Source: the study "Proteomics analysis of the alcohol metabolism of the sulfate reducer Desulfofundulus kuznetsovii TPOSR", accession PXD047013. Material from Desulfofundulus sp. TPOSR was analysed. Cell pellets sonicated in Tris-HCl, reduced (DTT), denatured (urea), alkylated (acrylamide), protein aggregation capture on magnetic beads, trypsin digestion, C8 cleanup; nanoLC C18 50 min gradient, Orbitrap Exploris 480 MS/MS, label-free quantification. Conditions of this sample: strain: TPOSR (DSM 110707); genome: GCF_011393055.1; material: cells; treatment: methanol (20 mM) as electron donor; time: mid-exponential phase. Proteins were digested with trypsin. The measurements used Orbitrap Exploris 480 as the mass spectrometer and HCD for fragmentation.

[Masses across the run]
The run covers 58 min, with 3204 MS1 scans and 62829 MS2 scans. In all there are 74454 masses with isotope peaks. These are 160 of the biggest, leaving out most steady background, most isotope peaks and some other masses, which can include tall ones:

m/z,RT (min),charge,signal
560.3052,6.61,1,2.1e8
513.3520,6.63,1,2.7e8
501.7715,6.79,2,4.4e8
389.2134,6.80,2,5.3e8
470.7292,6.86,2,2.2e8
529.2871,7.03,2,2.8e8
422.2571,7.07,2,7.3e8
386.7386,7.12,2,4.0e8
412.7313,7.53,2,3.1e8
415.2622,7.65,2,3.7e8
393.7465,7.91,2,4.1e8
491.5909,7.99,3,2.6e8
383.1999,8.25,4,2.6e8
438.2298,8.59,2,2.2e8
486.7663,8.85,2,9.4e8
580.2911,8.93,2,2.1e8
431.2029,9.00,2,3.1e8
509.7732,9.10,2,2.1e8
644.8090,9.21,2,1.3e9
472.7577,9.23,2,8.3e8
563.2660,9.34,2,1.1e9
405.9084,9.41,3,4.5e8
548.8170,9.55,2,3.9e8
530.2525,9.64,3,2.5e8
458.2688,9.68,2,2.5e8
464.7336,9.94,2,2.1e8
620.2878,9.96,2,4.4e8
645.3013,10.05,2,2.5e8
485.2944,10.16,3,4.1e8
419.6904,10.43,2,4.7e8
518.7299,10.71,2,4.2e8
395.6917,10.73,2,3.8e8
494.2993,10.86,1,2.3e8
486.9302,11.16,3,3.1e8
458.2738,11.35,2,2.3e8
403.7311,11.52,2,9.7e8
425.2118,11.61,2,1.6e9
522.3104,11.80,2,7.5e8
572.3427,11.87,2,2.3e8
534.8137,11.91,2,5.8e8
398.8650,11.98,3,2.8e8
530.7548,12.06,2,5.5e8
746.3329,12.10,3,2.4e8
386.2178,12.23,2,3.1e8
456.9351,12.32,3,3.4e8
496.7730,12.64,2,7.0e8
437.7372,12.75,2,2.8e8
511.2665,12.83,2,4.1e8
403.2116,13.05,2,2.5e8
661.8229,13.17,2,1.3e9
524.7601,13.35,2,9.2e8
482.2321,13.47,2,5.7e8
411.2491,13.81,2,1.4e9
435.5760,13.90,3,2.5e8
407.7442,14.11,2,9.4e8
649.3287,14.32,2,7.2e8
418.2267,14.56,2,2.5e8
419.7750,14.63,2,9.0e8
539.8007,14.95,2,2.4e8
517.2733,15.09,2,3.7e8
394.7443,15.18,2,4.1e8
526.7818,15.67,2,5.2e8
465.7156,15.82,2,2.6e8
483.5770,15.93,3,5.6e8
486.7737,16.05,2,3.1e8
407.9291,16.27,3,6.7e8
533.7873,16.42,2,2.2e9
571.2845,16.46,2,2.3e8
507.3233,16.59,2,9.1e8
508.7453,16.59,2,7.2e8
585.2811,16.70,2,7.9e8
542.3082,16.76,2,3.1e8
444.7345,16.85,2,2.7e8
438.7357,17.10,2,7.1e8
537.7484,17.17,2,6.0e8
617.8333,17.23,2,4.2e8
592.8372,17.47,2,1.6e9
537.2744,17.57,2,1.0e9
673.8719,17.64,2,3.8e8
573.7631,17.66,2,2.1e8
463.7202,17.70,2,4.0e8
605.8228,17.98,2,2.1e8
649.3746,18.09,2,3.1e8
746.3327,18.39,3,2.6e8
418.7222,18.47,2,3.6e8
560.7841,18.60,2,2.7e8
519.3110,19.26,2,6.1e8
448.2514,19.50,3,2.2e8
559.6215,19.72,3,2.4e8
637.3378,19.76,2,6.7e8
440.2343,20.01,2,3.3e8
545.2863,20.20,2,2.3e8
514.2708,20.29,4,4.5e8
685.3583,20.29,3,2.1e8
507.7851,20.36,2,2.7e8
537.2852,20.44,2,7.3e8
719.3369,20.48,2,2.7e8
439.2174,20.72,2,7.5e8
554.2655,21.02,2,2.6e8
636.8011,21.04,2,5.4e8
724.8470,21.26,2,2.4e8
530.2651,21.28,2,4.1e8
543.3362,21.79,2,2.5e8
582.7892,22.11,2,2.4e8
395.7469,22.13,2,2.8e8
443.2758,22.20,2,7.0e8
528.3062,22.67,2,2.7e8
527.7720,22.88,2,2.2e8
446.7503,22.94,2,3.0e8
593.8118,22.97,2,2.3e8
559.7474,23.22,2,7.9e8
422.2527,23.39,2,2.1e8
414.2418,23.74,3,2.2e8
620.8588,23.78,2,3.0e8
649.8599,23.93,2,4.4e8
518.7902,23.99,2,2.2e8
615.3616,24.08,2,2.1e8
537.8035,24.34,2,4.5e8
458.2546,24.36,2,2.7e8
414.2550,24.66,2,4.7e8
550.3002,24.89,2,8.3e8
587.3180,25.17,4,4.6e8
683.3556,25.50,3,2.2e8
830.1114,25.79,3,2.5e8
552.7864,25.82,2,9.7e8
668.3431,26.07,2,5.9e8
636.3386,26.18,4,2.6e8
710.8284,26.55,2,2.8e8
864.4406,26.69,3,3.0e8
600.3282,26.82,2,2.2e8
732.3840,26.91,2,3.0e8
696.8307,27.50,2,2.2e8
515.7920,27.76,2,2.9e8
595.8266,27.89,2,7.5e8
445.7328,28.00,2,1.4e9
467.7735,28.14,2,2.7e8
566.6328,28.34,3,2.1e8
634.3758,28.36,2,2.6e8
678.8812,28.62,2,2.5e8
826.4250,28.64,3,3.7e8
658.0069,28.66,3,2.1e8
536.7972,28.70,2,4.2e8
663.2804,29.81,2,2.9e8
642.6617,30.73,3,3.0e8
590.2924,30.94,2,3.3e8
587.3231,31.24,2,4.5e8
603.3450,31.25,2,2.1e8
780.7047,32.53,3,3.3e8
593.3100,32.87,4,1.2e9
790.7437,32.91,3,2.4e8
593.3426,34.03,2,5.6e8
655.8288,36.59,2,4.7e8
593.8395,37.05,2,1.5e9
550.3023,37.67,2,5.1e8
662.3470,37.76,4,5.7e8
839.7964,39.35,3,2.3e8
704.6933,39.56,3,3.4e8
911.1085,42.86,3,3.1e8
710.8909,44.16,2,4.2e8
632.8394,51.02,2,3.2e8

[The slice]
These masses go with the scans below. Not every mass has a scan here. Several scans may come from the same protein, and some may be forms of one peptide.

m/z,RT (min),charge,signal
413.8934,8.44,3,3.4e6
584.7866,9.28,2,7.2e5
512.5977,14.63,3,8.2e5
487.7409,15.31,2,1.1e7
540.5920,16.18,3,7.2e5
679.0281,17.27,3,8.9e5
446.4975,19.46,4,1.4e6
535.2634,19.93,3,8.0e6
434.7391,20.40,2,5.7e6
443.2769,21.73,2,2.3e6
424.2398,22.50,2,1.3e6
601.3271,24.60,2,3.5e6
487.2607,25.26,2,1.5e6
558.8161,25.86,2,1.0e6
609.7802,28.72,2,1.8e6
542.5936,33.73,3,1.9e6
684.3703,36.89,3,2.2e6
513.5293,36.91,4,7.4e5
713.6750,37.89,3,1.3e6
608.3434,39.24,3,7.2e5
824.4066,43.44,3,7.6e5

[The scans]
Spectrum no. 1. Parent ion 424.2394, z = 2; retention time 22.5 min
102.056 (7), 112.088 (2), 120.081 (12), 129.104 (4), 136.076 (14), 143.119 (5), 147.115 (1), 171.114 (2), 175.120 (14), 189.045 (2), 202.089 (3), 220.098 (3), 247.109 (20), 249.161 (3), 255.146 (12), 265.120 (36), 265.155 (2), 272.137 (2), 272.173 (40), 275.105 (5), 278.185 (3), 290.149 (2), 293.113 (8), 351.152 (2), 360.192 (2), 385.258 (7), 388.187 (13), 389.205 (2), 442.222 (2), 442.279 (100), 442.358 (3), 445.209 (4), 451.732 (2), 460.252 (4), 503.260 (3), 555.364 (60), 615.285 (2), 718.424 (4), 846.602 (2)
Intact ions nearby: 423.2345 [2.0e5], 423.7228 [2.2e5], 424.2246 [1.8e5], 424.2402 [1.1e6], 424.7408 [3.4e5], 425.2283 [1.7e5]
Hits:
1. EYLAVPR (prob. 98%)
Source protein: NH(3)-dependent NAD(+) synthetase (nadE, A0A6N7IW54, Desulfofundulus thermobenzoicus)
Peaks accounted for: 175.120 y1; 272.173 y2; 442.279 y4; 555.364 y5; 278.185 y5++; 718.424 y6; 293.113 b2; 255.146 y2-NH3; 275.105 b2-H2O; 388.187 b3-H2O; 102.056 a1; 265.120 a2; 143.119 internal-AV-CO; 171.114 internal-AV; 112.088 Imm-R-NH3; 136.076 Imm-Y

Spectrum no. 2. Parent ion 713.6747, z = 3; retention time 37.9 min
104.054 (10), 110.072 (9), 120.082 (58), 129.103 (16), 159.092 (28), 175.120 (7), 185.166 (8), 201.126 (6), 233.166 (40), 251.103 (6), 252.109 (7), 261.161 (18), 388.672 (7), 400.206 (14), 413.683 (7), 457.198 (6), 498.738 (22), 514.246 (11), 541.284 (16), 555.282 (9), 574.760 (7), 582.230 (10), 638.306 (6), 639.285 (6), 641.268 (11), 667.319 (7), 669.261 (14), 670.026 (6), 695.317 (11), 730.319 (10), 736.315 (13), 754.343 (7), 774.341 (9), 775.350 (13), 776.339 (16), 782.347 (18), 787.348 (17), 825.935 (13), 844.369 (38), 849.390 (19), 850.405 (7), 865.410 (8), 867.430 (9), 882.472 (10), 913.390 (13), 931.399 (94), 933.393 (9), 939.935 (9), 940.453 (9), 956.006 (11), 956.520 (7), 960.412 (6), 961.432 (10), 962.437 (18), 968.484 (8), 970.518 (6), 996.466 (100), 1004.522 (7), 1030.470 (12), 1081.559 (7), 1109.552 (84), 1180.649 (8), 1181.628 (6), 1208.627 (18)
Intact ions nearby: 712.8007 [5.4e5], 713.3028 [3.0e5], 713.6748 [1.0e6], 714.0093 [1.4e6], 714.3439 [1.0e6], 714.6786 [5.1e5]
Hits:
1. FLMDRGFELVSGGTDNHLM (prob. 99%)
Source protein: Serine hydroxymethyltransferase (glyA, A0A1M6HMU9, Desulfofundulus thermosubterraneus)
Peaks accounted for: 400.206 y3; 514.246 y4; 730.319 y6; 787.348 y7; 844.369 y8; 931.399 y9; 1030.470 y10; 939.935 y17++; 261.161 b2; 867.430 b7; 996.466 b8; 498.738 b8++; 1109.552 b9; 555.282 b9++; 1208.627 b10; 413.683 y8-H2O++; 913.390 y9-H2O; 457.198 y9-H2O++; 865.410 y16-H2O++; 850.405 b7-NH3; 233.166 a2; 1081.559 a9; 252.109 internal-NH; 104.054 Imm-M; 110.072 Imm-H; 120.082 Imm-F

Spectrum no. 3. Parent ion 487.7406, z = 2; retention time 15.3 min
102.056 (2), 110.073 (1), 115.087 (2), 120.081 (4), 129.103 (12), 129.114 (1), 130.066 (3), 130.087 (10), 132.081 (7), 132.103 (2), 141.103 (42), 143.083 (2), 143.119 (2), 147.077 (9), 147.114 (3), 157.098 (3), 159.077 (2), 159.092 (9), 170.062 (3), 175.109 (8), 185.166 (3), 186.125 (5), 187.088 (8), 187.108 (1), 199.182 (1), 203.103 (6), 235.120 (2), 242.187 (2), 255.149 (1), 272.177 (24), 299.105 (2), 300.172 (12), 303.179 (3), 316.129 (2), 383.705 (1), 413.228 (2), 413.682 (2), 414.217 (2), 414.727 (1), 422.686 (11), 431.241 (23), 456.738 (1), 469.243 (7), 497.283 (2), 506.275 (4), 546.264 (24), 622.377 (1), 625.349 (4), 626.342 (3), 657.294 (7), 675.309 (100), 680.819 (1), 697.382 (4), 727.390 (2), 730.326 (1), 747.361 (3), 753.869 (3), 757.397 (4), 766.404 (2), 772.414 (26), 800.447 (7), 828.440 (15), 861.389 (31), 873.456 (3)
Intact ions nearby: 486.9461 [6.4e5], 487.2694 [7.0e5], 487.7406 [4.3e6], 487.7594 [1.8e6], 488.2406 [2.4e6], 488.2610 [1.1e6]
Hits:
1. LWEDQGAR (prob. 99%)
Source protein: 1-(5-phosphoribosyl)-5-[(5-phosphoribosylamino)methylideneamino] imidazole-4-carboxamide isomerase (hisA, A0A1M6IUJ5, Desulfofundulus thermosubterraneus)
Peaks accounted for: 303.179 y3; 431.241 y4; 546.264 y5; 675.309 y6; 861.389 y7; 300.172 b2; 413.228 y4-H2O; 657.294 y6-H2O; 422.686 y7-NH3++; 272.177 a2; 316.129 internal-WE; 102.056 Imm-E; 129.114 Imm-R; 159.092 Imm-W

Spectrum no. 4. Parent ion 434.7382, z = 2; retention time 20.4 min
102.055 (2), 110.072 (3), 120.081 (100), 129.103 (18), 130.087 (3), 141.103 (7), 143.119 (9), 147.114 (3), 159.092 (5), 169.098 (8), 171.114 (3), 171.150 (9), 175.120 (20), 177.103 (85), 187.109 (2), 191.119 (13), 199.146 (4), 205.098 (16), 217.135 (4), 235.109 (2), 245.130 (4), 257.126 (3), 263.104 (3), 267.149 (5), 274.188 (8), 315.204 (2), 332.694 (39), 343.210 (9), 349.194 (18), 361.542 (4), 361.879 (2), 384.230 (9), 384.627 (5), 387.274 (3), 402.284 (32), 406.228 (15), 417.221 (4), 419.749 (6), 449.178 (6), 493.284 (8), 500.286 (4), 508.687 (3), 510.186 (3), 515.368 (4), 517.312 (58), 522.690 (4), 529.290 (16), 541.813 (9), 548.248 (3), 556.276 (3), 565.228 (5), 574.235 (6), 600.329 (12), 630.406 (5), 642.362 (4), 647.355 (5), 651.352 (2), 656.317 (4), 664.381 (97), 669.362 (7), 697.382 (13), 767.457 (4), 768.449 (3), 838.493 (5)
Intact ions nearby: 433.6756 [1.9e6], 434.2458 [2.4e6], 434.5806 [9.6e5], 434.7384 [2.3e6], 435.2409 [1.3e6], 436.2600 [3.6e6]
Hits:
1. GFFDKVR (prob. 99%)
Source protein: Chaperone protein DnaJ (dnaJ, A0A1M6AB14, Desulfofundulus thermosubterraneus)
Peaks accounted for: 175.120 y1; 274.188 y2; 402.284 y3; 517.312 y4; 664.381 y5; 332.694 y5++; 406.228 y6++; 205.098 b2; 500.286 y4-NH3; 647.355 y5-NH3; 177.103 a2; 235.109 internal-FD-CO; 263.104 internal-FD; 120.081 Imm-F

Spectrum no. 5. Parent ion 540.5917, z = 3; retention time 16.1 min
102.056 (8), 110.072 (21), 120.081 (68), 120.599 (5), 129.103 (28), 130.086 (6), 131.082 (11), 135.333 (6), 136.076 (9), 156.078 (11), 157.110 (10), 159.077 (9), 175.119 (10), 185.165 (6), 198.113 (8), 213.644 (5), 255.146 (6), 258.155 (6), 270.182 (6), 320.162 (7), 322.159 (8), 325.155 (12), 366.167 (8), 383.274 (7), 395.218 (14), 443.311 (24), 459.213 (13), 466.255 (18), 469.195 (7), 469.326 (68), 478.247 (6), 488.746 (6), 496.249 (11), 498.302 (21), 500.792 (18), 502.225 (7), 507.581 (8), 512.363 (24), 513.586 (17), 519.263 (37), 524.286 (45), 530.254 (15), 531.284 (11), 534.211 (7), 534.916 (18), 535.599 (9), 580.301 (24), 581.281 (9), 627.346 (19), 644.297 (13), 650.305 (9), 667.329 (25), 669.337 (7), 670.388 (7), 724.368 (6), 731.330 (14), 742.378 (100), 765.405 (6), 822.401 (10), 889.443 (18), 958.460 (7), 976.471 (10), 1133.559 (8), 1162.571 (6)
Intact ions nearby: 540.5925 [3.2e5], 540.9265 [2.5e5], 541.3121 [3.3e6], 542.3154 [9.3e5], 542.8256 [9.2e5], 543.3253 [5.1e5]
Hits:
1. RLLDEDFSNAHM(+15.99)R (prob. 90%)
Source protein: Ribonucleoside-triphosphate reductase class III catalytic subunit (SAMN02745219_00654, A0A1M6CET6, Desulfofundulus thermosubterraneus)
Peaks accounted for: 175.119 y1; 322.159 y2; 459.213 y3; 530.254 y4; 644.297 y5; 731.330 y6; 366.167 y6++; 383.274 b3; 498.302 b4; 627.346 b5; 742.378 b6; 889.443 b7; 976.471 b8; 488.746 b8++; 581.281 b10++; 157.110 y1-H2O; 258.155 y2-CH4SO; 395.218 y3-CH4SO; 466.255 y4-CH4SO; 580.301 y5-CH4SO; 667.329 y6-CH4SO; 724.368 b6-H2O; 958.460 b8-H2O; 519.263 precursor-CH4SO+++; 534.916 precursor-NH3+++; 102.056 Imm-E; 110.072 Imm-H; 120.081 Imm-F

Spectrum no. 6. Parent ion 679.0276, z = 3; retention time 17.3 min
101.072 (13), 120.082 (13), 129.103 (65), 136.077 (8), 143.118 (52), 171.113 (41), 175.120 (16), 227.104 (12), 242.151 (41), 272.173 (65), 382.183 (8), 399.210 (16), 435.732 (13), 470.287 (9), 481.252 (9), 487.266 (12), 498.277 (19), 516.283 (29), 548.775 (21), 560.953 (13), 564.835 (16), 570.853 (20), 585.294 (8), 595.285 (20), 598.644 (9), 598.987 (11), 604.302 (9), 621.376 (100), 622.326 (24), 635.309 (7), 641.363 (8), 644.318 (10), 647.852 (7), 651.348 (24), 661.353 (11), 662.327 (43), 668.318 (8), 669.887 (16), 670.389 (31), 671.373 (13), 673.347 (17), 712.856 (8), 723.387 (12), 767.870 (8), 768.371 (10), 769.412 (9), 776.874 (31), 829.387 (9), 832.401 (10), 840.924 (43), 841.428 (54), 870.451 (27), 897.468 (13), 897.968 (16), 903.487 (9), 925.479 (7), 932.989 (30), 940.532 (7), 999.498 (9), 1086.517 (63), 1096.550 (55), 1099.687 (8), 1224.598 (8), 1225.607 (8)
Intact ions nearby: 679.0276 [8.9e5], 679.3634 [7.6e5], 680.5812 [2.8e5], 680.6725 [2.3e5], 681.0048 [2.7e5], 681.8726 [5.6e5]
Hits:
1. AVALKEAQQPEFKEYQR (prob. 99%)
Source protein: Serine hydroxymethyltransferase (glyA, A0A1M6HMU9, Desulfofundulus thermosubterraneus)
Peaks accounted for: 175.120 y1; 595.285 y4; 723.387 y5; 870.451 y6; 435.732 y6++; 999.498 y7; 1096.550 y8; 548.775 y8++; 1224.598 y9; 776.874 y12++; 840.924 y13++; 897.468 y14++; 598.644 y14+++; 932.989 y15++; 622.326 y15+++; 171.113 b2; 242.151 b3; 604.302 y9-NH3++; 668.318 y10-NH3++; 767.870 y12-H2O++; 768.371 y12-NH3++; 832.401 y13-NH3++; 647.852 b12-H2O++; 143.118 a2; 673.347 precursor-NH3+++; 101.072 Imm-Q; 120.082 Imm-F; 136.077 Imm-Y; 841.428 y13++ isotope; 897.968 y14++ isotope; 1225.607 y9 isotope

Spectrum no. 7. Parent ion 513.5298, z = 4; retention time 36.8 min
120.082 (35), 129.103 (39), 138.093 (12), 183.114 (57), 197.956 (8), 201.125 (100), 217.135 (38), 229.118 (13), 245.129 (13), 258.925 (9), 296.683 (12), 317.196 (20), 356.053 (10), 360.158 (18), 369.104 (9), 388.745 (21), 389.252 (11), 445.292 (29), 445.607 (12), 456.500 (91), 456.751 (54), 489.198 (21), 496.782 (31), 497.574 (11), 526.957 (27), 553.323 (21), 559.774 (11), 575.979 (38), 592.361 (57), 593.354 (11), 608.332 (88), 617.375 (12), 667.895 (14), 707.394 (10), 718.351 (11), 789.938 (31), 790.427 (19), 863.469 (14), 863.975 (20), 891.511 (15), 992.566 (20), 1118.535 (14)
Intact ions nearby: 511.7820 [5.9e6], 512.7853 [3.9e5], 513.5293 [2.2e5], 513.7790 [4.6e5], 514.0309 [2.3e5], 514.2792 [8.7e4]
Hits:
1. EVPFDETKITDAIFKAAR (prob. 99%)
Source protein: Ribonucleoside-triphosphate reductase class III catalytic subunit (SAMN02745219_00654, A0A1M6CET6, Desulfofundulus thermosubterraneus)
Peaks accounted for: 317.196 y3; 445.292 y4; 592.361 y5; 296.683 y5++; 388.745 y7++; 891.511 y8; 992.566 y9; 496.782 y9++; 553.323 y10++; 617.375 y11++; 667.895 y12++; 445.607 y12+++; 789.938 y14++; 526.957 y14+++; 863.469 y15++; 575.979 y15+++; 608.332 y16+++; 456.500 y16++++; 229.118 b2; 201.125 a2; 217.135 internal-PF-CO; 245.129 internal-PF; 360.158 internal-PFD; 489.198 internal-PFDE; 718.351 internal-PFDETK; 120.082 Imm-F; 456.751 y16++++ isotope; 863.975 y15++ isotope

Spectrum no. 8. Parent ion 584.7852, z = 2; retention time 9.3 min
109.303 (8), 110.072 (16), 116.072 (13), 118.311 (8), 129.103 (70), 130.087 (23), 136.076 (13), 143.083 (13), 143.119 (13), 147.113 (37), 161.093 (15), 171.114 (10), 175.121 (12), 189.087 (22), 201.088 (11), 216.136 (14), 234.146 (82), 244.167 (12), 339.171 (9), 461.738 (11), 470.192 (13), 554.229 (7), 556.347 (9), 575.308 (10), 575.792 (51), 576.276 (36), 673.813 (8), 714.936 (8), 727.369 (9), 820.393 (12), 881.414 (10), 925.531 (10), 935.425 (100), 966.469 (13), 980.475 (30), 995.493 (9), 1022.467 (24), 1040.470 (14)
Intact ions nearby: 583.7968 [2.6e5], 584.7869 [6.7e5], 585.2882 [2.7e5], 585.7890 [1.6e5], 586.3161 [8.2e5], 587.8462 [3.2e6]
Hits:
1. STVDRFNDSK (prob. 99%)
Source protein: Ribonucleoside-triphosphate reductase class III catalytic subunit (SAMN02745219_00654, A0A1M6CET6, Desulfofundulus thermosubterraneus)
Peaks accounted for: 147.113 y1; 234.146 y2; 881.414 y7; 980.475 y8; 189.087 b2; 820.393 b7; 935.425 b8; 1022.467 b9; 129.103 y1-H2O; 130.087 y1-NH3; 216.136 y2-H2O; 161.093 a2; 576.276 precursor-NH3++

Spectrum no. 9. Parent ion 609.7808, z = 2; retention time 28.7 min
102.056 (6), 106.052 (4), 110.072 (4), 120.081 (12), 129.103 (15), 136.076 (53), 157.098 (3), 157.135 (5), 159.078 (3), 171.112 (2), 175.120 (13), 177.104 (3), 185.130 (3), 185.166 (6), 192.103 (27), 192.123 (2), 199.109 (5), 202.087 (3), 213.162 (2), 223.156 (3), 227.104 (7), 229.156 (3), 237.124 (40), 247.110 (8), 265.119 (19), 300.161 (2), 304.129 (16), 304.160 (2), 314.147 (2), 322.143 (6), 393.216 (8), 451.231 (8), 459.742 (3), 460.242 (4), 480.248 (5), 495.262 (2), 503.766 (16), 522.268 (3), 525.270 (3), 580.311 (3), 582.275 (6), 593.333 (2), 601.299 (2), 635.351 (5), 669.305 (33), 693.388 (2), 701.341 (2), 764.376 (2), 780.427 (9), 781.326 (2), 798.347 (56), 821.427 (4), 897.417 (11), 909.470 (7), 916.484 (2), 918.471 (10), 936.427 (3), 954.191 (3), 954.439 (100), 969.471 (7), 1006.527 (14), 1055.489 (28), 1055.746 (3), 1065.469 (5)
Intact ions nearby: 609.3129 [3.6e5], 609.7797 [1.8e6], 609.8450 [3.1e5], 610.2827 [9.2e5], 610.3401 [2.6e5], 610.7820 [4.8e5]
Hits:
1. YTGVESMFER (prob. 99%)
Source protein: HepT-like domain-containing protein (SAMN02745219_02782, A0A1M6K3R2, Desulfofundulus thermosubterraneus)
Peaks accounted for: 175.120 y1; 304.160 y2; 451.231 y3; 582.275 y4; 669.305 y5; 798.347 y6; 897.417 y7; 954.439 y8; 1055.489 y9; 265.119 b2; 322.143 b3; 781.326 y6-NH3; 936.427 y8-H2O; 247.110 b2-H2O; 304.129 b3-H2O; 237.124 a2; 129.103 internal-GV-CO; 157.098 internal-GV; 159.078 internal-TG; 102.056 Imm-E; 120.081 Imm-F; 136.076 Imm-Y

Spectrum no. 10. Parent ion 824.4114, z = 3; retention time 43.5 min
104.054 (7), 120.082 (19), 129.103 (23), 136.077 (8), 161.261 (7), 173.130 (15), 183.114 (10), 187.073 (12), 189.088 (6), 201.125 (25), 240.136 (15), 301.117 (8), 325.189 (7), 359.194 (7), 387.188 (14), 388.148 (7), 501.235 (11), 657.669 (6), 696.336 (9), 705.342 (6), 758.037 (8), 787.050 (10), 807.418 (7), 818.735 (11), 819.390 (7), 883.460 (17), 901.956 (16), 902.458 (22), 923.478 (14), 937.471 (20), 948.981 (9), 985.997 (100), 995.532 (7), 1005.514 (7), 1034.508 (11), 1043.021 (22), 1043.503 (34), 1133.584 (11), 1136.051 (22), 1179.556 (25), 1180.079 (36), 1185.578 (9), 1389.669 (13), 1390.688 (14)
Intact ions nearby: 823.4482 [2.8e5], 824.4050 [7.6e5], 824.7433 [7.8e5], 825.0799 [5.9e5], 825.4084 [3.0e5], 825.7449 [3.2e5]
Hits:
1. LSGENPAGVEKGFFDKVRDAFMG (prob. 90%)
Source protein: Chaperone protein DnaJ (dnaJ, A0A1M6AB14, Desulfofundulus thermosubterraneus)
Peaks accounted for: 923.478 y8; 1185.578 y10; 1389.669 y12; 901.956 y16++; 937.471 y17++; 985.997 y18++; 1043.021 y19++; 1136.051 y21++; 1179.556 y22++; 201.125 b2; 387.188 b4; 501.235 b5; 1034.508 y19-NH3++; 183.114 b2-H2O; 240.136 b3-H2O; 173.130 a2; 359.194 a4; 818.735 precursor-NH3+++; 187.073 internal-GE; 301.117 internal-GEN; 325.189 internal-PAGV; 388.148 internal-SGEN; 104.054 Imm-M; 120.082 Imm-F; 902.458 y16++ isotope

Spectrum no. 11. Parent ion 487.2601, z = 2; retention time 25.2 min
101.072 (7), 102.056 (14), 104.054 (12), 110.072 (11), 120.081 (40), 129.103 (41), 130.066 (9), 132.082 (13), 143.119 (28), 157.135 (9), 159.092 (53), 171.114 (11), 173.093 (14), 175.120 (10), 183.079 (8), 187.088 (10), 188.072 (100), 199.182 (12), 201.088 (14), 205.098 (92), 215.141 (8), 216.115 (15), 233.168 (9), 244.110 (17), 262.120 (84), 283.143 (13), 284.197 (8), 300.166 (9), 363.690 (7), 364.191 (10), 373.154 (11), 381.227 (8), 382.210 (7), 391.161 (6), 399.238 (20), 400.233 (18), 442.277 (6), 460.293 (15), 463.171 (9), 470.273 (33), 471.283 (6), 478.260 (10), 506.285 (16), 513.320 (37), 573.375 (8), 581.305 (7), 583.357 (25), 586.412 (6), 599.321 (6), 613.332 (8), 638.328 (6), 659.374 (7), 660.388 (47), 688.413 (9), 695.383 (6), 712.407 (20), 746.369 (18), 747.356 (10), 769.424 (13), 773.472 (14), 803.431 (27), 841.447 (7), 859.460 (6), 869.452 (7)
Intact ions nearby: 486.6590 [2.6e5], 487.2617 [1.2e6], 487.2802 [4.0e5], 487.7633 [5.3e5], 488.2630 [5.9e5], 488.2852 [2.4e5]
Hits:
1. NGKVAIEGW (prob. 99%)
Source protein: 1-(5-phosphoribosyl)-5-[(5-phosphoribosylamino)methylideneamino] imidazole-4-carboxamide isomerase (hisA, A0A1M6IUJ5, Desulfofundulus thermosubterraneus)
Peaks accounted for: 205.098 y1; 262.120 y2; 391.161 y3; 859.460 y8; 300.166 b3; 399.238 b4; 470.273 b5; 583.357 b6; 712.407 b7; 769.424 b8; 187.088 y1-H2O; 244.110 y2-H2O; 373.154 y3-H2O; 841.447 y8-H2O; 283.143 b3-NH3; 381.227 b4-H2O; 382.210 b4-NH3; 695.383 b7-NH3; 442.277 a5; 478.260 precursor-H2O++; 284.197 internal-VAI; 102.056 Imm-E; 159.092 Imm-W

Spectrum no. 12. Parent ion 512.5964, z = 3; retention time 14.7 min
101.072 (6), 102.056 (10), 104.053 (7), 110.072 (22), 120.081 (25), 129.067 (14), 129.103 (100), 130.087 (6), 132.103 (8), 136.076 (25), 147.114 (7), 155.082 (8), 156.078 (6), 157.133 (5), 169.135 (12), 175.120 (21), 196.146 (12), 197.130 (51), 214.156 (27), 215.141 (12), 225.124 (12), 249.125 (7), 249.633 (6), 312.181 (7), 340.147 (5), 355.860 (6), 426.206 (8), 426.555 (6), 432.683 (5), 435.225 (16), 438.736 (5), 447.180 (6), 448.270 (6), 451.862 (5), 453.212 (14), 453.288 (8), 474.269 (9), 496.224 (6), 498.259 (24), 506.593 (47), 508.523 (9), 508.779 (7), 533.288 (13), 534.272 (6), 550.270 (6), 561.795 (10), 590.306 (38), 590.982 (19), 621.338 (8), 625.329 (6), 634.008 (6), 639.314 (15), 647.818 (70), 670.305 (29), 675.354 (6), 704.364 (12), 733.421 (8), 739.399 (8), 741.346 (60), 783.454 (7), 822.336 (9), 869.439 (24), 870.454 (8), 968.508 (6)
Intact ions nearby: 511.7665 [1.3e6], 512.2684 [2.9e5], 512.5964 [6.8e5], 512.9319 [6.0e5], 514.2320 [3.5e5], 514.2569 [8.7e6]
Hits:
1. QIDGGPVKAGDWHR (prob. 99%)
Source protein: HepT-like domain-containing protein (SAMN02745219_02782, A0A1M6K3R2, Desulfofundulus thermosubterraneus)
Peaks accounted for: 175.120 y1; 312.181 y2; 498.259 y3; 249.633 y3++; 670.305 y5; 741.346 y6; 869.439 y7; 435.225 y7++; 968.508 y8; 533.288 y9++; 561.795 y10++; 590.306 y11++; 647.818 y12++; 704.364 y13++; 639.314 y12-NH3++; 225.124 b2-NH3; 340.147 b3-NH3; 453.212 b5-H2O; 550.270 b6-H2O; 101.072 a1; 214.156 a2; 506.593 precursor-H2O+++; 129.067 internal-AG; 155.082 internal-GP; 169.135 internal-PV-CO; 197.130 internal-PV; 110.072 Imm-H

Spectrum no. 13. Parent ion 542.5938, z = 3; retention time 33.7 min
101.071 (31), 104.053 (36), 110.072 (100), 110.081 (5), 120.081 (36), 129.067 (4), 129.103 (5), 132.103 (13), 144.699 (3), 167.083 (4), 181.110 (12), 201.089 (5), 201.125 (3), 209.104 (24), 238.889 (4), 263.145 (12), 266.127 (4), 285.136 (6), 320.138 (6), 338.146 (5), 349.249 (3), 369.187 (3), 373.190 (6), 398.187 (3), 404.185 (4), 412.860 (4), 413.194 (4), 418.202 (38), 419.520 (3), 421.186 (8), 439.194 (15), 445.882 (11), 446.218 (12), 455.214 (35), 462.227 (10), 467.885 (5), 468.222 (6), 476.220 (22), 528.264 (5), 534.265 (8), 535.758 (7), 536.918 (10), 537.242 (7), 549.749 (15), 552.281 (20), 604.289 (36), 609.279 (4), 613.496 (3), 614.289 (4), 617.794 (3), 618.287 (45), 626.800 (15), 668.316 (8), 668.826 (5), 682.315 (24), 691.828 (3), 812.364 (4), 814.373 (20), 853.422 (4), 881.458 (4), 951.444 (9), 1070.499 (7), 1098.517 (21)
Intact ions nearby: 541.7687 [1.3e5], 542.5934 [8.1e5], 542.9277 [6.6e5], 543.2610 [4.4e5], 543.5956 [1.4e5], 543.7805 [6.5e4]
Hits:
1. HAETLFDHFHQML (prob. 99%)
Source protein: TatD DNase family protein (SAMN02745219_02732, A0A1M6JY04, Desulfofundulus thermosubterraneus)
Peaks accounted for: 132.103 y1; 263.145 y2; 528.264 y4; 209.104 b2; 338.146 b3; 439.194 b4; 552.281 b5; 814.373 b7; 951.444 b8; 476.220 b8++; 1098.517 b9; 549.749 b9++; 618.287 b10++; 682.315 b11++; 373.190 y3-H2O; 398.187 y6-NH3++; 455.214 y7-H2O++; 320.138 b3-H2O; 421.186 b4-H2O; 534.265 b5-H2O; 609.279 b10-H2O++; 181.110 a2; 536.918 precursor-NH3+++; 201.089 internal-AE; 266.127 internal-HQ; 285.136 internal-HF; 413.194 internal-FHQ; 101.071 Imm-Q; 104.053 Imm-M; 110.072 Imm-H; 120.081 Imm-F

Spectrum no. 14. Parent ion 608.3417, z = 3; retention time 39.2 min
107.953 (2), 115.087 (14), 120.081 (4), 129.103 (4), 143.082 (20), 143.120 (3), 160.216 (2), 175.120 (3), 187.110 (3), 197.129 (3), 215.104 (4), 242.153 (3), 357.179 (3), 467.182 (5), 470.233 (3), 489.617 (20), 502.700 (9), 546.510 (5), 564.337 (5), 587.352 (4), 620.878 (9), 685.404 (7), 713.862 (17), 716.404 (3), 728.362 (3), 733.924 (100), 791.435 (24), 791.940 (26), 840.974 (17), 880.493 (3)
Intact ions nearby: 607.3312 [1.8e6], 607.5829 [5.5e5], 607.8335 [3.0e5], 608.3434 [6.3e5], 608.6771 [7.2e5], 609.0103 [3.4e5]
Hits:
1. AAVDPEIARAIELELGR (prob. 99%)
Source protein: Serine hydroxymethyltransferase (glyA, A0A1M6HMU9, Desulfofundulus thermosubterraneus)
Peaks accounted for: 175.120 y1; 587.352 y5; 716.404 y6; 564.337 y10++; 620.878 y11++; 685.404 y12++; 733.924 y13++; 791.435 y14++; 840.974 y15++; 143.082 b2; 242.153 b3; 357.179 b4; 115.087 a2; 187.110 internal-VD-CO; 215.104 internal-VD; 791.940 y14++ isotope

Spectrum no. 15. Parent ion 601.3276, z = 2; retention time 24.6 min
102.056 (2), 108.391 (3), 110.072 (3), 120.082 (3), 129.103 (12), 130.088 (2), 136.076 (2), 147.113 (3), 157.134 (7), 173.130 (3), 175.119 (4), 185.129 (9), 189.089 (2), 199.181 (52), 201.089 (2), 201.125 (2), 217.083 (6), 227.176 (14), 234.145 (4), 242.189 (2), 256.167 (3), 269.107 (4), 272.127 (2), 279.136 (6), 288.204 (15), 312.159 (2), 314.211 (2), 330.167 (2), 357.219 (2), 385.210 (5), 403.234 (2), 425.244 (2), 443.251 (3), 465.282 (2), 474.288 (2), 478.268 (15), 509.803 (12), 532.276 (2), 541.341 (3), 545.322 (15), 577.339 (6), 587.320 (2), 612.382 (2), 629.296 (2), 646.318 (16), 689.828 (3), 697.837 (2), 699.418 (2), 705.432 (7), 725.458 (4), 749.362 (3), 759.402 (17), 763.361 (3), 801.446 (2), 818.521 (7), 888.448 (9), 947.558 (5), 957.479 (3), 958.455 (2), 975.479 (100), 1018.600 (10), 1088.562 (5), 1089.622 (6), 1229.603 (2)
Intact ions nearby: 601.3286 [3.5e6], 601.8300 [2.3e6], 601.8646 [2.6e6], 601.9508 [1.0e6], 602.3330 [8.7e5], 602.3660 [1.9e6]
Hits:
1. LISEINEDLR (prob. 99%)
Source protein: HepT-like domain-containing protein (SAMN02745219_02782, A0A1M6K3R2, Desulfofundulus thermosubterraneus)
Peaks accounted for: 175.119 y1; 288.204 y2; 403.234 y3; 532.276 y4; 646.318 y5; 759.402 y6; 888.448 y7; 975.479 y8; 1088.562 y9; 227.176 b2; 314.211 b3; 443.251 b4; 629.296 y5-NH3; 958.455 y8-NH3; 425.244 b4-H2O; 199.181 a2; 173.130 internal-IS-CO; 189.089 internal-SE-CO; 201.125 internal-IS; 217.083 internal-SE; 312.159 internal-ISE-H2O; 330.167 internal-ISE; 102.056 Imm-E

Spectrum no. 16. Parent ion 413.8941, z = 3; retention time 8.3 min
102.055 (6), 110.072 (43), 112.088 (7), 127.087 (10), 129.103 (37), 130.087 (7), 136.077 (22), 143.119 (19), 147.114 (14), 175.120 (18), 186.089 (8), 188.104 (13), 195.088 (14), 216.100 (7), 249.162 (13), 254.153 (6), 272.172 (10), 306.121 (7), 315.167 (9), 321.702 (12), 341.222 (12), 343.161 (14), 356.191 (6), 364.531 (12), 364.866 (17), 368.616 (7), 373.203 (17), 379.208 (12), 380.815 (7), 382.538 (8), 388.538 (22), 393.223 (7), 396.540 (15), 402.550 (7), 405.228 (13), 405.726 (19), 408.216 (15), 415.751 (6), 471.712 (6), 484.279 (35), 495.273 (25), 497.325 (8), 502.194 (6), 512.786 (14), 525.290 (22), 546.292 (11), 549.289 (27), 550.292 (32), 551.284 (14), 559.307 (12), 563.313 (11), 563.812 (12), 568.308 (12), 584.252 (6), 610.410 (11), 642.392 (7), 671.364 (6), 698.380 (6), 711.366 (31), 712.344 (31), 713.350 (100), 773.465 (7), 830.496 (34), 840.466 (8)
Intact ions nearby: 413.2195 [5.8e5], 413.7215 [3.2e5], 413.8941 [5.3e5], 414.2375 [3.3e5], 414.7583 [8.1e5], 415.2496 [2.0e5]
Hits:
1. NTGHGYIRPPK (prob. 99%)
Source protein: Ribonucleoside-triphosphate reductase class III catalytic subunit (SAMN02745219_00654, A0A1M6CET6, Desulfofundulus thermosubterraneus)
Peaks accounted for: 147.114 y1; 341.222 y3; 497.325 y4; 249.162 y4++; 610.410 y5; 773.465 y6; 830.496 y7; 415.751 y7++; 484.279 y8++; 512.786 y9++; 563.313 y10++; 216.100 b2; 129.103 y1-H2O; 130.087 y1-NH3; 188.104 a2; 408.216 precursor-NH3+++; 110.072 Imm-H; 112.088 Imm-R-NH3; 136.077 Imm-Y; 563.812 y10++ isotope

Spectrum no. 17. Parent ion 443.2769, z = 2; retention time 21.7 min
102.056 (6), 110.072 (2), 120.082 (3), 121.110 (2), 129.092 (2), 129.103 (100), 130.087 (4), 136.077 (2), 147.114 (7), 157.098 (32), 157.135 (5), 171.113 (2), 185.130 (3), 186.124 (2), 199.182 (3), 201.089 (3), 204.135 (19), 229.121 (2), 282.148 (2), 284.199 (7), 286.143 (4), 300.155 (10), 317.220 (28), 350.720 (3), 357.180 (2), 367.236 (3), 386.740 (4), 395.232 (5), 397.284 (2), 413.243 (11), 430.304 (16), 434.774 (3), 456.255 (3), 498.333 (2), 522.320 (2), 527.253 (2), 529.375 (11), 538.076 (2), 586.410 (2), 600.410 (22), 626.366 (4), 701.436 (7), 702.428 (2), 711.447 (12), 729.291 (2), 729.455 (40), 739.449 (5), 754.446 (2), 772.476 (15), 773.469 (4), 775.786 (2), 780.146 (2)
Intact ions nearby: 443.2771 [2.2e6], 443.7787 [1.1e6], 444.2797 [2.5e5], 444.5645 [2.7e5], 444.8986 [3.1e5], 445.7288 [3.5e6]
Hits:
1. GVEAVIIGK (prob. 99%)
Source protein: 1-(5-phosphoribosyl)-5-[(5-phosphoribosylamino)methylideneamino] imidazole-4-carboxamide isomerase (hisA, A0A1M6IUJ5, Desulfofundulus thermosubterraneus)
Peaks accounted for: 147.114 y1; 204.135 y2; 317.220 y3; 430.304 y4; 529.375 y5; 600.410 y6; 729.455 y7; 157.098 b2; 286.143 b3; 357.180 b4; 739.449 b8; 130.087 y1-NH3; 186.124 y2-H2O; 711.447 y7-H2O; 129.103 a2; 171.113 internal-AV; 201.089 internal-EA; 229.121 internal-VE; 282.148 internal-VEA-H2O; 284.199 internal-AVI; 300.155 internal-VEA; 397.284 internal-AVII; 413.243 internal-EAVI; 102.056 Imm-E

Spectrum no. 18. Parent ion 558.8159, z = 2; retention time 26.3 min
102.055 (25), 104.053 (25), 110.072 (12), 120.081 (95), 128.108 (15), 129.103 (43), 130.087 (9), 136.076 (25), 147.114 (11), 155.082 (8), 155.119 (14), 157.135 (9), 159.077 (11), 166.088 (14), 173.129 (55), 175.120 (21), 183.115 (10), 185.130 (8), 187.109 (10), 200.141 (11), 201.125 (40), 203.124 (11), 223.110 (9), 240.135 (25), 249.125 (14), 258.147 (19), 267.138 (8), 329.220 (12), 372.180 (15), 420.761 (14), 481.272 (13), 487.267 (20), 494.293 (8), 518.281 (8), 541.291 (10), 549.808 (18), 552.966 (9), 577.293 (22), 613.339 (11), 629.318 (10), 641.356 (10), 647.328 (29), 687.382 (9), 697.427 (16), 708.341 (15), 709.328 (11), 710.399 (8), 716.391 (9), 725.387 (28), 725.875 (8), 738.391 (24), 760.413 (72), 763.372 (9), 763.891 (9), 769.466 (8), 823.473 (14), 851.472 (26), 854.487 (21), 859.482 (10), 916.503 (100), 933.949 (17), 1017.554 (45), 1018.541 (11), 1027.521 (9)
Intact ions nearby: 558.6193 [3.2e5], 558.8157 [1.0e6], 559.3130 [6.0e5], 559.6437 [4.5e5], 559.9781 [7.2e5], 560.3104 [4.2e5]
Hits:
1. VTGVIEELEK (prob. 99%)
Source protein: HepT-like domain-containing protein (SAMN02745219_02782, A0A1M6K3R2, Desulfofundulus thermosubterraneus)
Peaks accounted for: 147.114 y1; 518.281 y4; 647.328 y5; 760.413 y6; 859.482 y7; 916.503 y8; 1017.554 y9; 201.125 b2; 258.147 b3; 129.103 y1-H2O; 130.087 y1-NH3; 629.318 y5-H2O; 183.115 b2-H2O; 240.135 b3-H2O; 173.129 a2; 549.808 precursor-H2O++; 372.180 internal-IEE; 102.055 Imm-E

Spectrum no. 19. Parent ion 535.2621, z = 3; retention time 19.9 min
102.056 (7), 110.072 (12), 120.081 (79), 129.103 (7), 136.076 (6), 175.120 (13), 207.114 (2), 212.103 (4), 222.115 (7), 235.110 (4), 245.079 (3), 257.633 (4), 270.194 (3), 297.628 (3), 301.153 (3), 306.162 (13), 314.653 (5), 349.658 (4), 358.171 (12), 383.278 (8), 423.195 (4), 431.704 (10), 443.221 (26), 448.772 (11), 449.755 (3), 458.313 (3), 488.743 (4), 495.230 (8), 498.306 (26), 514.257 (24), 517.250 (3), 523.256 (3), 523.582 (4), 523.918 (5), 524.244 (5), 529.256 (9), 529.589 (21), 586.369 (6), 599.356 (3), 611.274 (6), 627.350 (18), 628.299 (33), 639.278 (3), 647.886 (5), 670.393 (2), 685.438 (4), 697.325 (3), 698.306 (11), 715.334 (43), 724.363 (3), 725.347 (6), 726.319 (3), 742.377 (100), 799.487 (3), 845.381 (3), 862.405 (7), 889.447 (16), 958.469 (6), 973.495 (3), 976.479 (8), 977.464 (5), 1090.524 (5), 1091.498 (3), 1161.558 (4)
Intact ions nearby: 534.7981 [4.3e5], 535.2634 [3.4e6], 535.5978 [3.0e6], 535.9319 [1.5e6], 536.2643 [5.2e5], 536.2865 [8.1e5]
Against scan 5, the neutral mass is about 15.99 Da lighter. Recurring here: that scan's b3, b4, b5, b6, b7, b8, b8++ and y1. Shifted by that mass: scan 5's y2 to 306.162, y3 to 443.221, y4 to 514.257, y5 to 628.299, y6 to 715.334.
Hits:
1. RLLDEDFSNAHMR (prob. 99%)
Source protein: Ribonucleoside-triphosphate reductase class III catalytic subunit (SAMN02745219_00654, A0A1M6CET6, Desulfofundulus thermosubterraneus)
Peaks accounted for: 175.120 y1; 306.162 y2; 443.221 y3; 222.115 y3++; 514.257 y4; 257.633 y4++; 628.299 y5; 314.653 y5++; 715.334 y6; 358.171 y6++; 862.405 y7; 431.704 y7++; 270.194 b2; 383.278 b3; 498.306 b4; 627.350 b5; 742.377 b6; 889.447 b7; 976.479 b8; 488.743 b8++; 1090.524 b9; 1161.558 b10; 611.274 y5-NH3; 697.325 y6-H2O; 698.306 y6-NH3; 349.658 y6-NH3++; 845.381 y7-NH3; 423.195 y7-NH3++; 724.363 b6-H2O; 725.347 b6-NH3; 958.469 b8-H2O; 599.356 a5; 529.256 precursor-H2O+++; 529.589 precursor-NH3+++; 207.114 internal-FS-CO; 235.110 internal-FS; 245.079 internal-DE; 102.056 Imm-E; 110.072 Imm-H; 120.081 Imm-F

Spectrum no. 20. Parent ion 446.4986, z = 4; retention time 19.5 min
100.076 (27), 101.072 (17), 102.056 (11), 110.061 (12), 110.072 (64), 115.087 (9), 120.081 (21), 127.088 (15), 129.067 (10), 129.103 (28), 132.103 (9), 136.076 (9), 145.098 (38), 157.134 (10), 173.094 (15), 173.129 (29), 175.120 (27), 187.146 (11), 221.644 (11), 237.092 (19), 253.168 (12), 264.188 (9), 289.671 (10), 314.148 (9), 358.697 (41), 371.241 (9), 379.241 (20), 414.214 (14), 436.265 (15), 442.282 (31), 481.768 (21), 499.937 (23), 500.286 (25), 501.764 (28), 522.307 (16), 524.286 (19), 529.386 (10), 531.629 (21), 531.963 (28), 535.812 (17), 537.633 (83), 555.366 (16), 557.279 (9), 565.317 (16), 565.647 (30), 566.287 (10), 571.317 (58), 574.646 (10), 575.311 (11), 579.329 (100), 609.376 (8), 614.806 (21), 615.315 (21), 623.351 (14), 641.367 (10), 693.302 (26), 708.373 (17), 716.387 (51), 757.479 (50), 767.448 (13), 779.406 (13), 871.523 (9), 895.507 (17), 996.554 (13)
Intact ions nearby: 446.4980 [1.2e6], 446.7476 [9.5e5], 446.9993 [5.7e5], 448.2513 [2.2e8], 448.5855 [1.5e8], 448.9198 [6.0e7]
Hits:
1. ATIRIPEGTQHGTVFR (prob. 99%)
Source protein: Chaperone protein DnaJ (dnaJ, A0A1M6AB14, Desulfofundulus thermosubterraneus)
Peaks accounted for: 175.120 y1; 522.307 y4; 579.329 y5; 716.387 y6; 358.697 y6++; 501.764 y9++; 566.287 y10++; 614.806 y11++; 499.937 y13+++; 537.633 y14+++; 571.317 y15+++; 173.094 b2; 442.282 b4; 221.644 b4++; 555.366 b5; 414.214 y7-NH3++; 557.279 y10-H2O++; 145.098 a2; 371.241 internal-TIR; 101.072 Imm-Q; 102.056 Imm-E; 110.072 Imm-H; 120.081 Imm-F

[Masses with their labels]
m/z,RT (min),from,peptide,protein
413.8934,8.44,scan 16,NTGHGYIRPPK,Ribonucleoside-triphosphate reductase class III catalytic subunit (A0A1M6CET6)
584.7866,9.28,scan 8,STVDRFNDSK,Ribonucleoside-triphosphate reductase class III catalytic subunit (A0A1M6CET6)
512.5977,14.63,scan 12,QIDGGPVKAGDWHR,HepT-like domain-containing protein (A0A1M6K3R2)
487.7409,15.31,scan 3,LWEDQGAR,hisA
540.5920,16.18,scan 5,RLLDEDFSNAHM(+15.99)R,Ribonucleoside-triphosphate reductase class III catalytic subunit (A0A1M6CET6)
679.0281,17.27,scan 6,AVALKEAQQPEFKEYQR,glyA
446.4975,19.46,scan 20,ATIRIPEGTQHGTVFR,dnaJ
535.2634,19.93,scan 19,RLLDEDFSNAHMR,Ribonucleoside-triphosphate reductase class III catalytic subunit (A0A1M6CET6)
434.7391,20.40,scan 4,GFFDKVR,dnaJ
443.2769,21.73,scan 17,GVEAVIIGK,hisA
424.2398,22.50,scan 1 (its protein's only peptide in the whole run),EYLAVPR,nadE (rests on one peptide)
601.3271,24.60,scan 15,LISEINEDLR,HepT-like domain-containing protein (A0A1M6K3R2)
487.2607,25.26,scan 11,NGKVAIEGW,hisA
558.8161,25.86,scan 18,VTGVIEELEK,HepT-like domain-containing protein (A0A1M6K3R2)
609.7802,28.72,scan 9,YTGVESMFER,HepT-like domain-containing protein (A0A1M6K3R2)
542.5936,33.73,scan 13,HAETLFDHFHQML,TatD DNase family protein (A0A1M6JY04)
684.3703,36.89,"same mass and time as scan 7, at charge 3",EVPFDETKITDAIFKAAR,Ribonucleoside-triphosphate reductase class III catalytic subunit (A0A1M6CET6)
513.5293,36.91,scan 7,EVPFDETKITDAIFKAAR,Ribonucleoside-triphosphate reductase class III catalytic subunit (A0A1M6CET6)
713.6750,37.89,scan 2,FLMDRGFELVSGGTDNHLM,glyA
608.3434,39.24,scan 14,AAVDPEIARAIELELGR,glyA
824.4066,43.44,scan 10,LSGENPAGVEKGFFDKVRDAFMG,dnaJ

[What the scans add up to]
- Scans 2, 6 and 14: 3 peptides of Serine hydroxymethyltransferase (glyA, A0A1M6HMU9, Desulfofundulus thermosubterraneus). These scans cover residues 8-24, 270-286 and 298-316 of its 413 residues.
- Scans 3, 11 and 17: 3 peptides of 1-(5-phosphoribosyl)-5-[(5-phosphoribosylamino)methylideneamino] imidazole-4-carboxamide isomerase (hisA, A0A1M6IUJ5, Desulfofundulus thermosubterraneus). These scans cover residues 38-45, 132-140 and 215-223 of its 248 residues.
- Scans 4, 10 and 20: 3 peptides of Chaperone protein DnaJ (dnaJ, A0A1M6AB14, Desulfofundulus thermosubterraneus). These scans cover residues 298-313 and 356-378 of its 378 residues.
- Scans 5, 7, 8, 16 and 19: 4 peptides of Ribonucleoside-triphosphate reductase class III catalytic subunit (SAMN02745219_00654, A0A1M6CET6, Desulfofundulus thermosubterraneus). These scans cover residues 12-29, 142-154, 185-195 and 650-659 of its 672 residues.
- Scans 9, 12, 15 and 18: 4 peptides of HepT-like domain-containing protein (SAMN02745219_02782, A0A1M6K3R2, Desulfofundulus thermosubterraneus). These scans cover residues 14-23, 62-71, 75-88 and 162-171 of its 174 residues.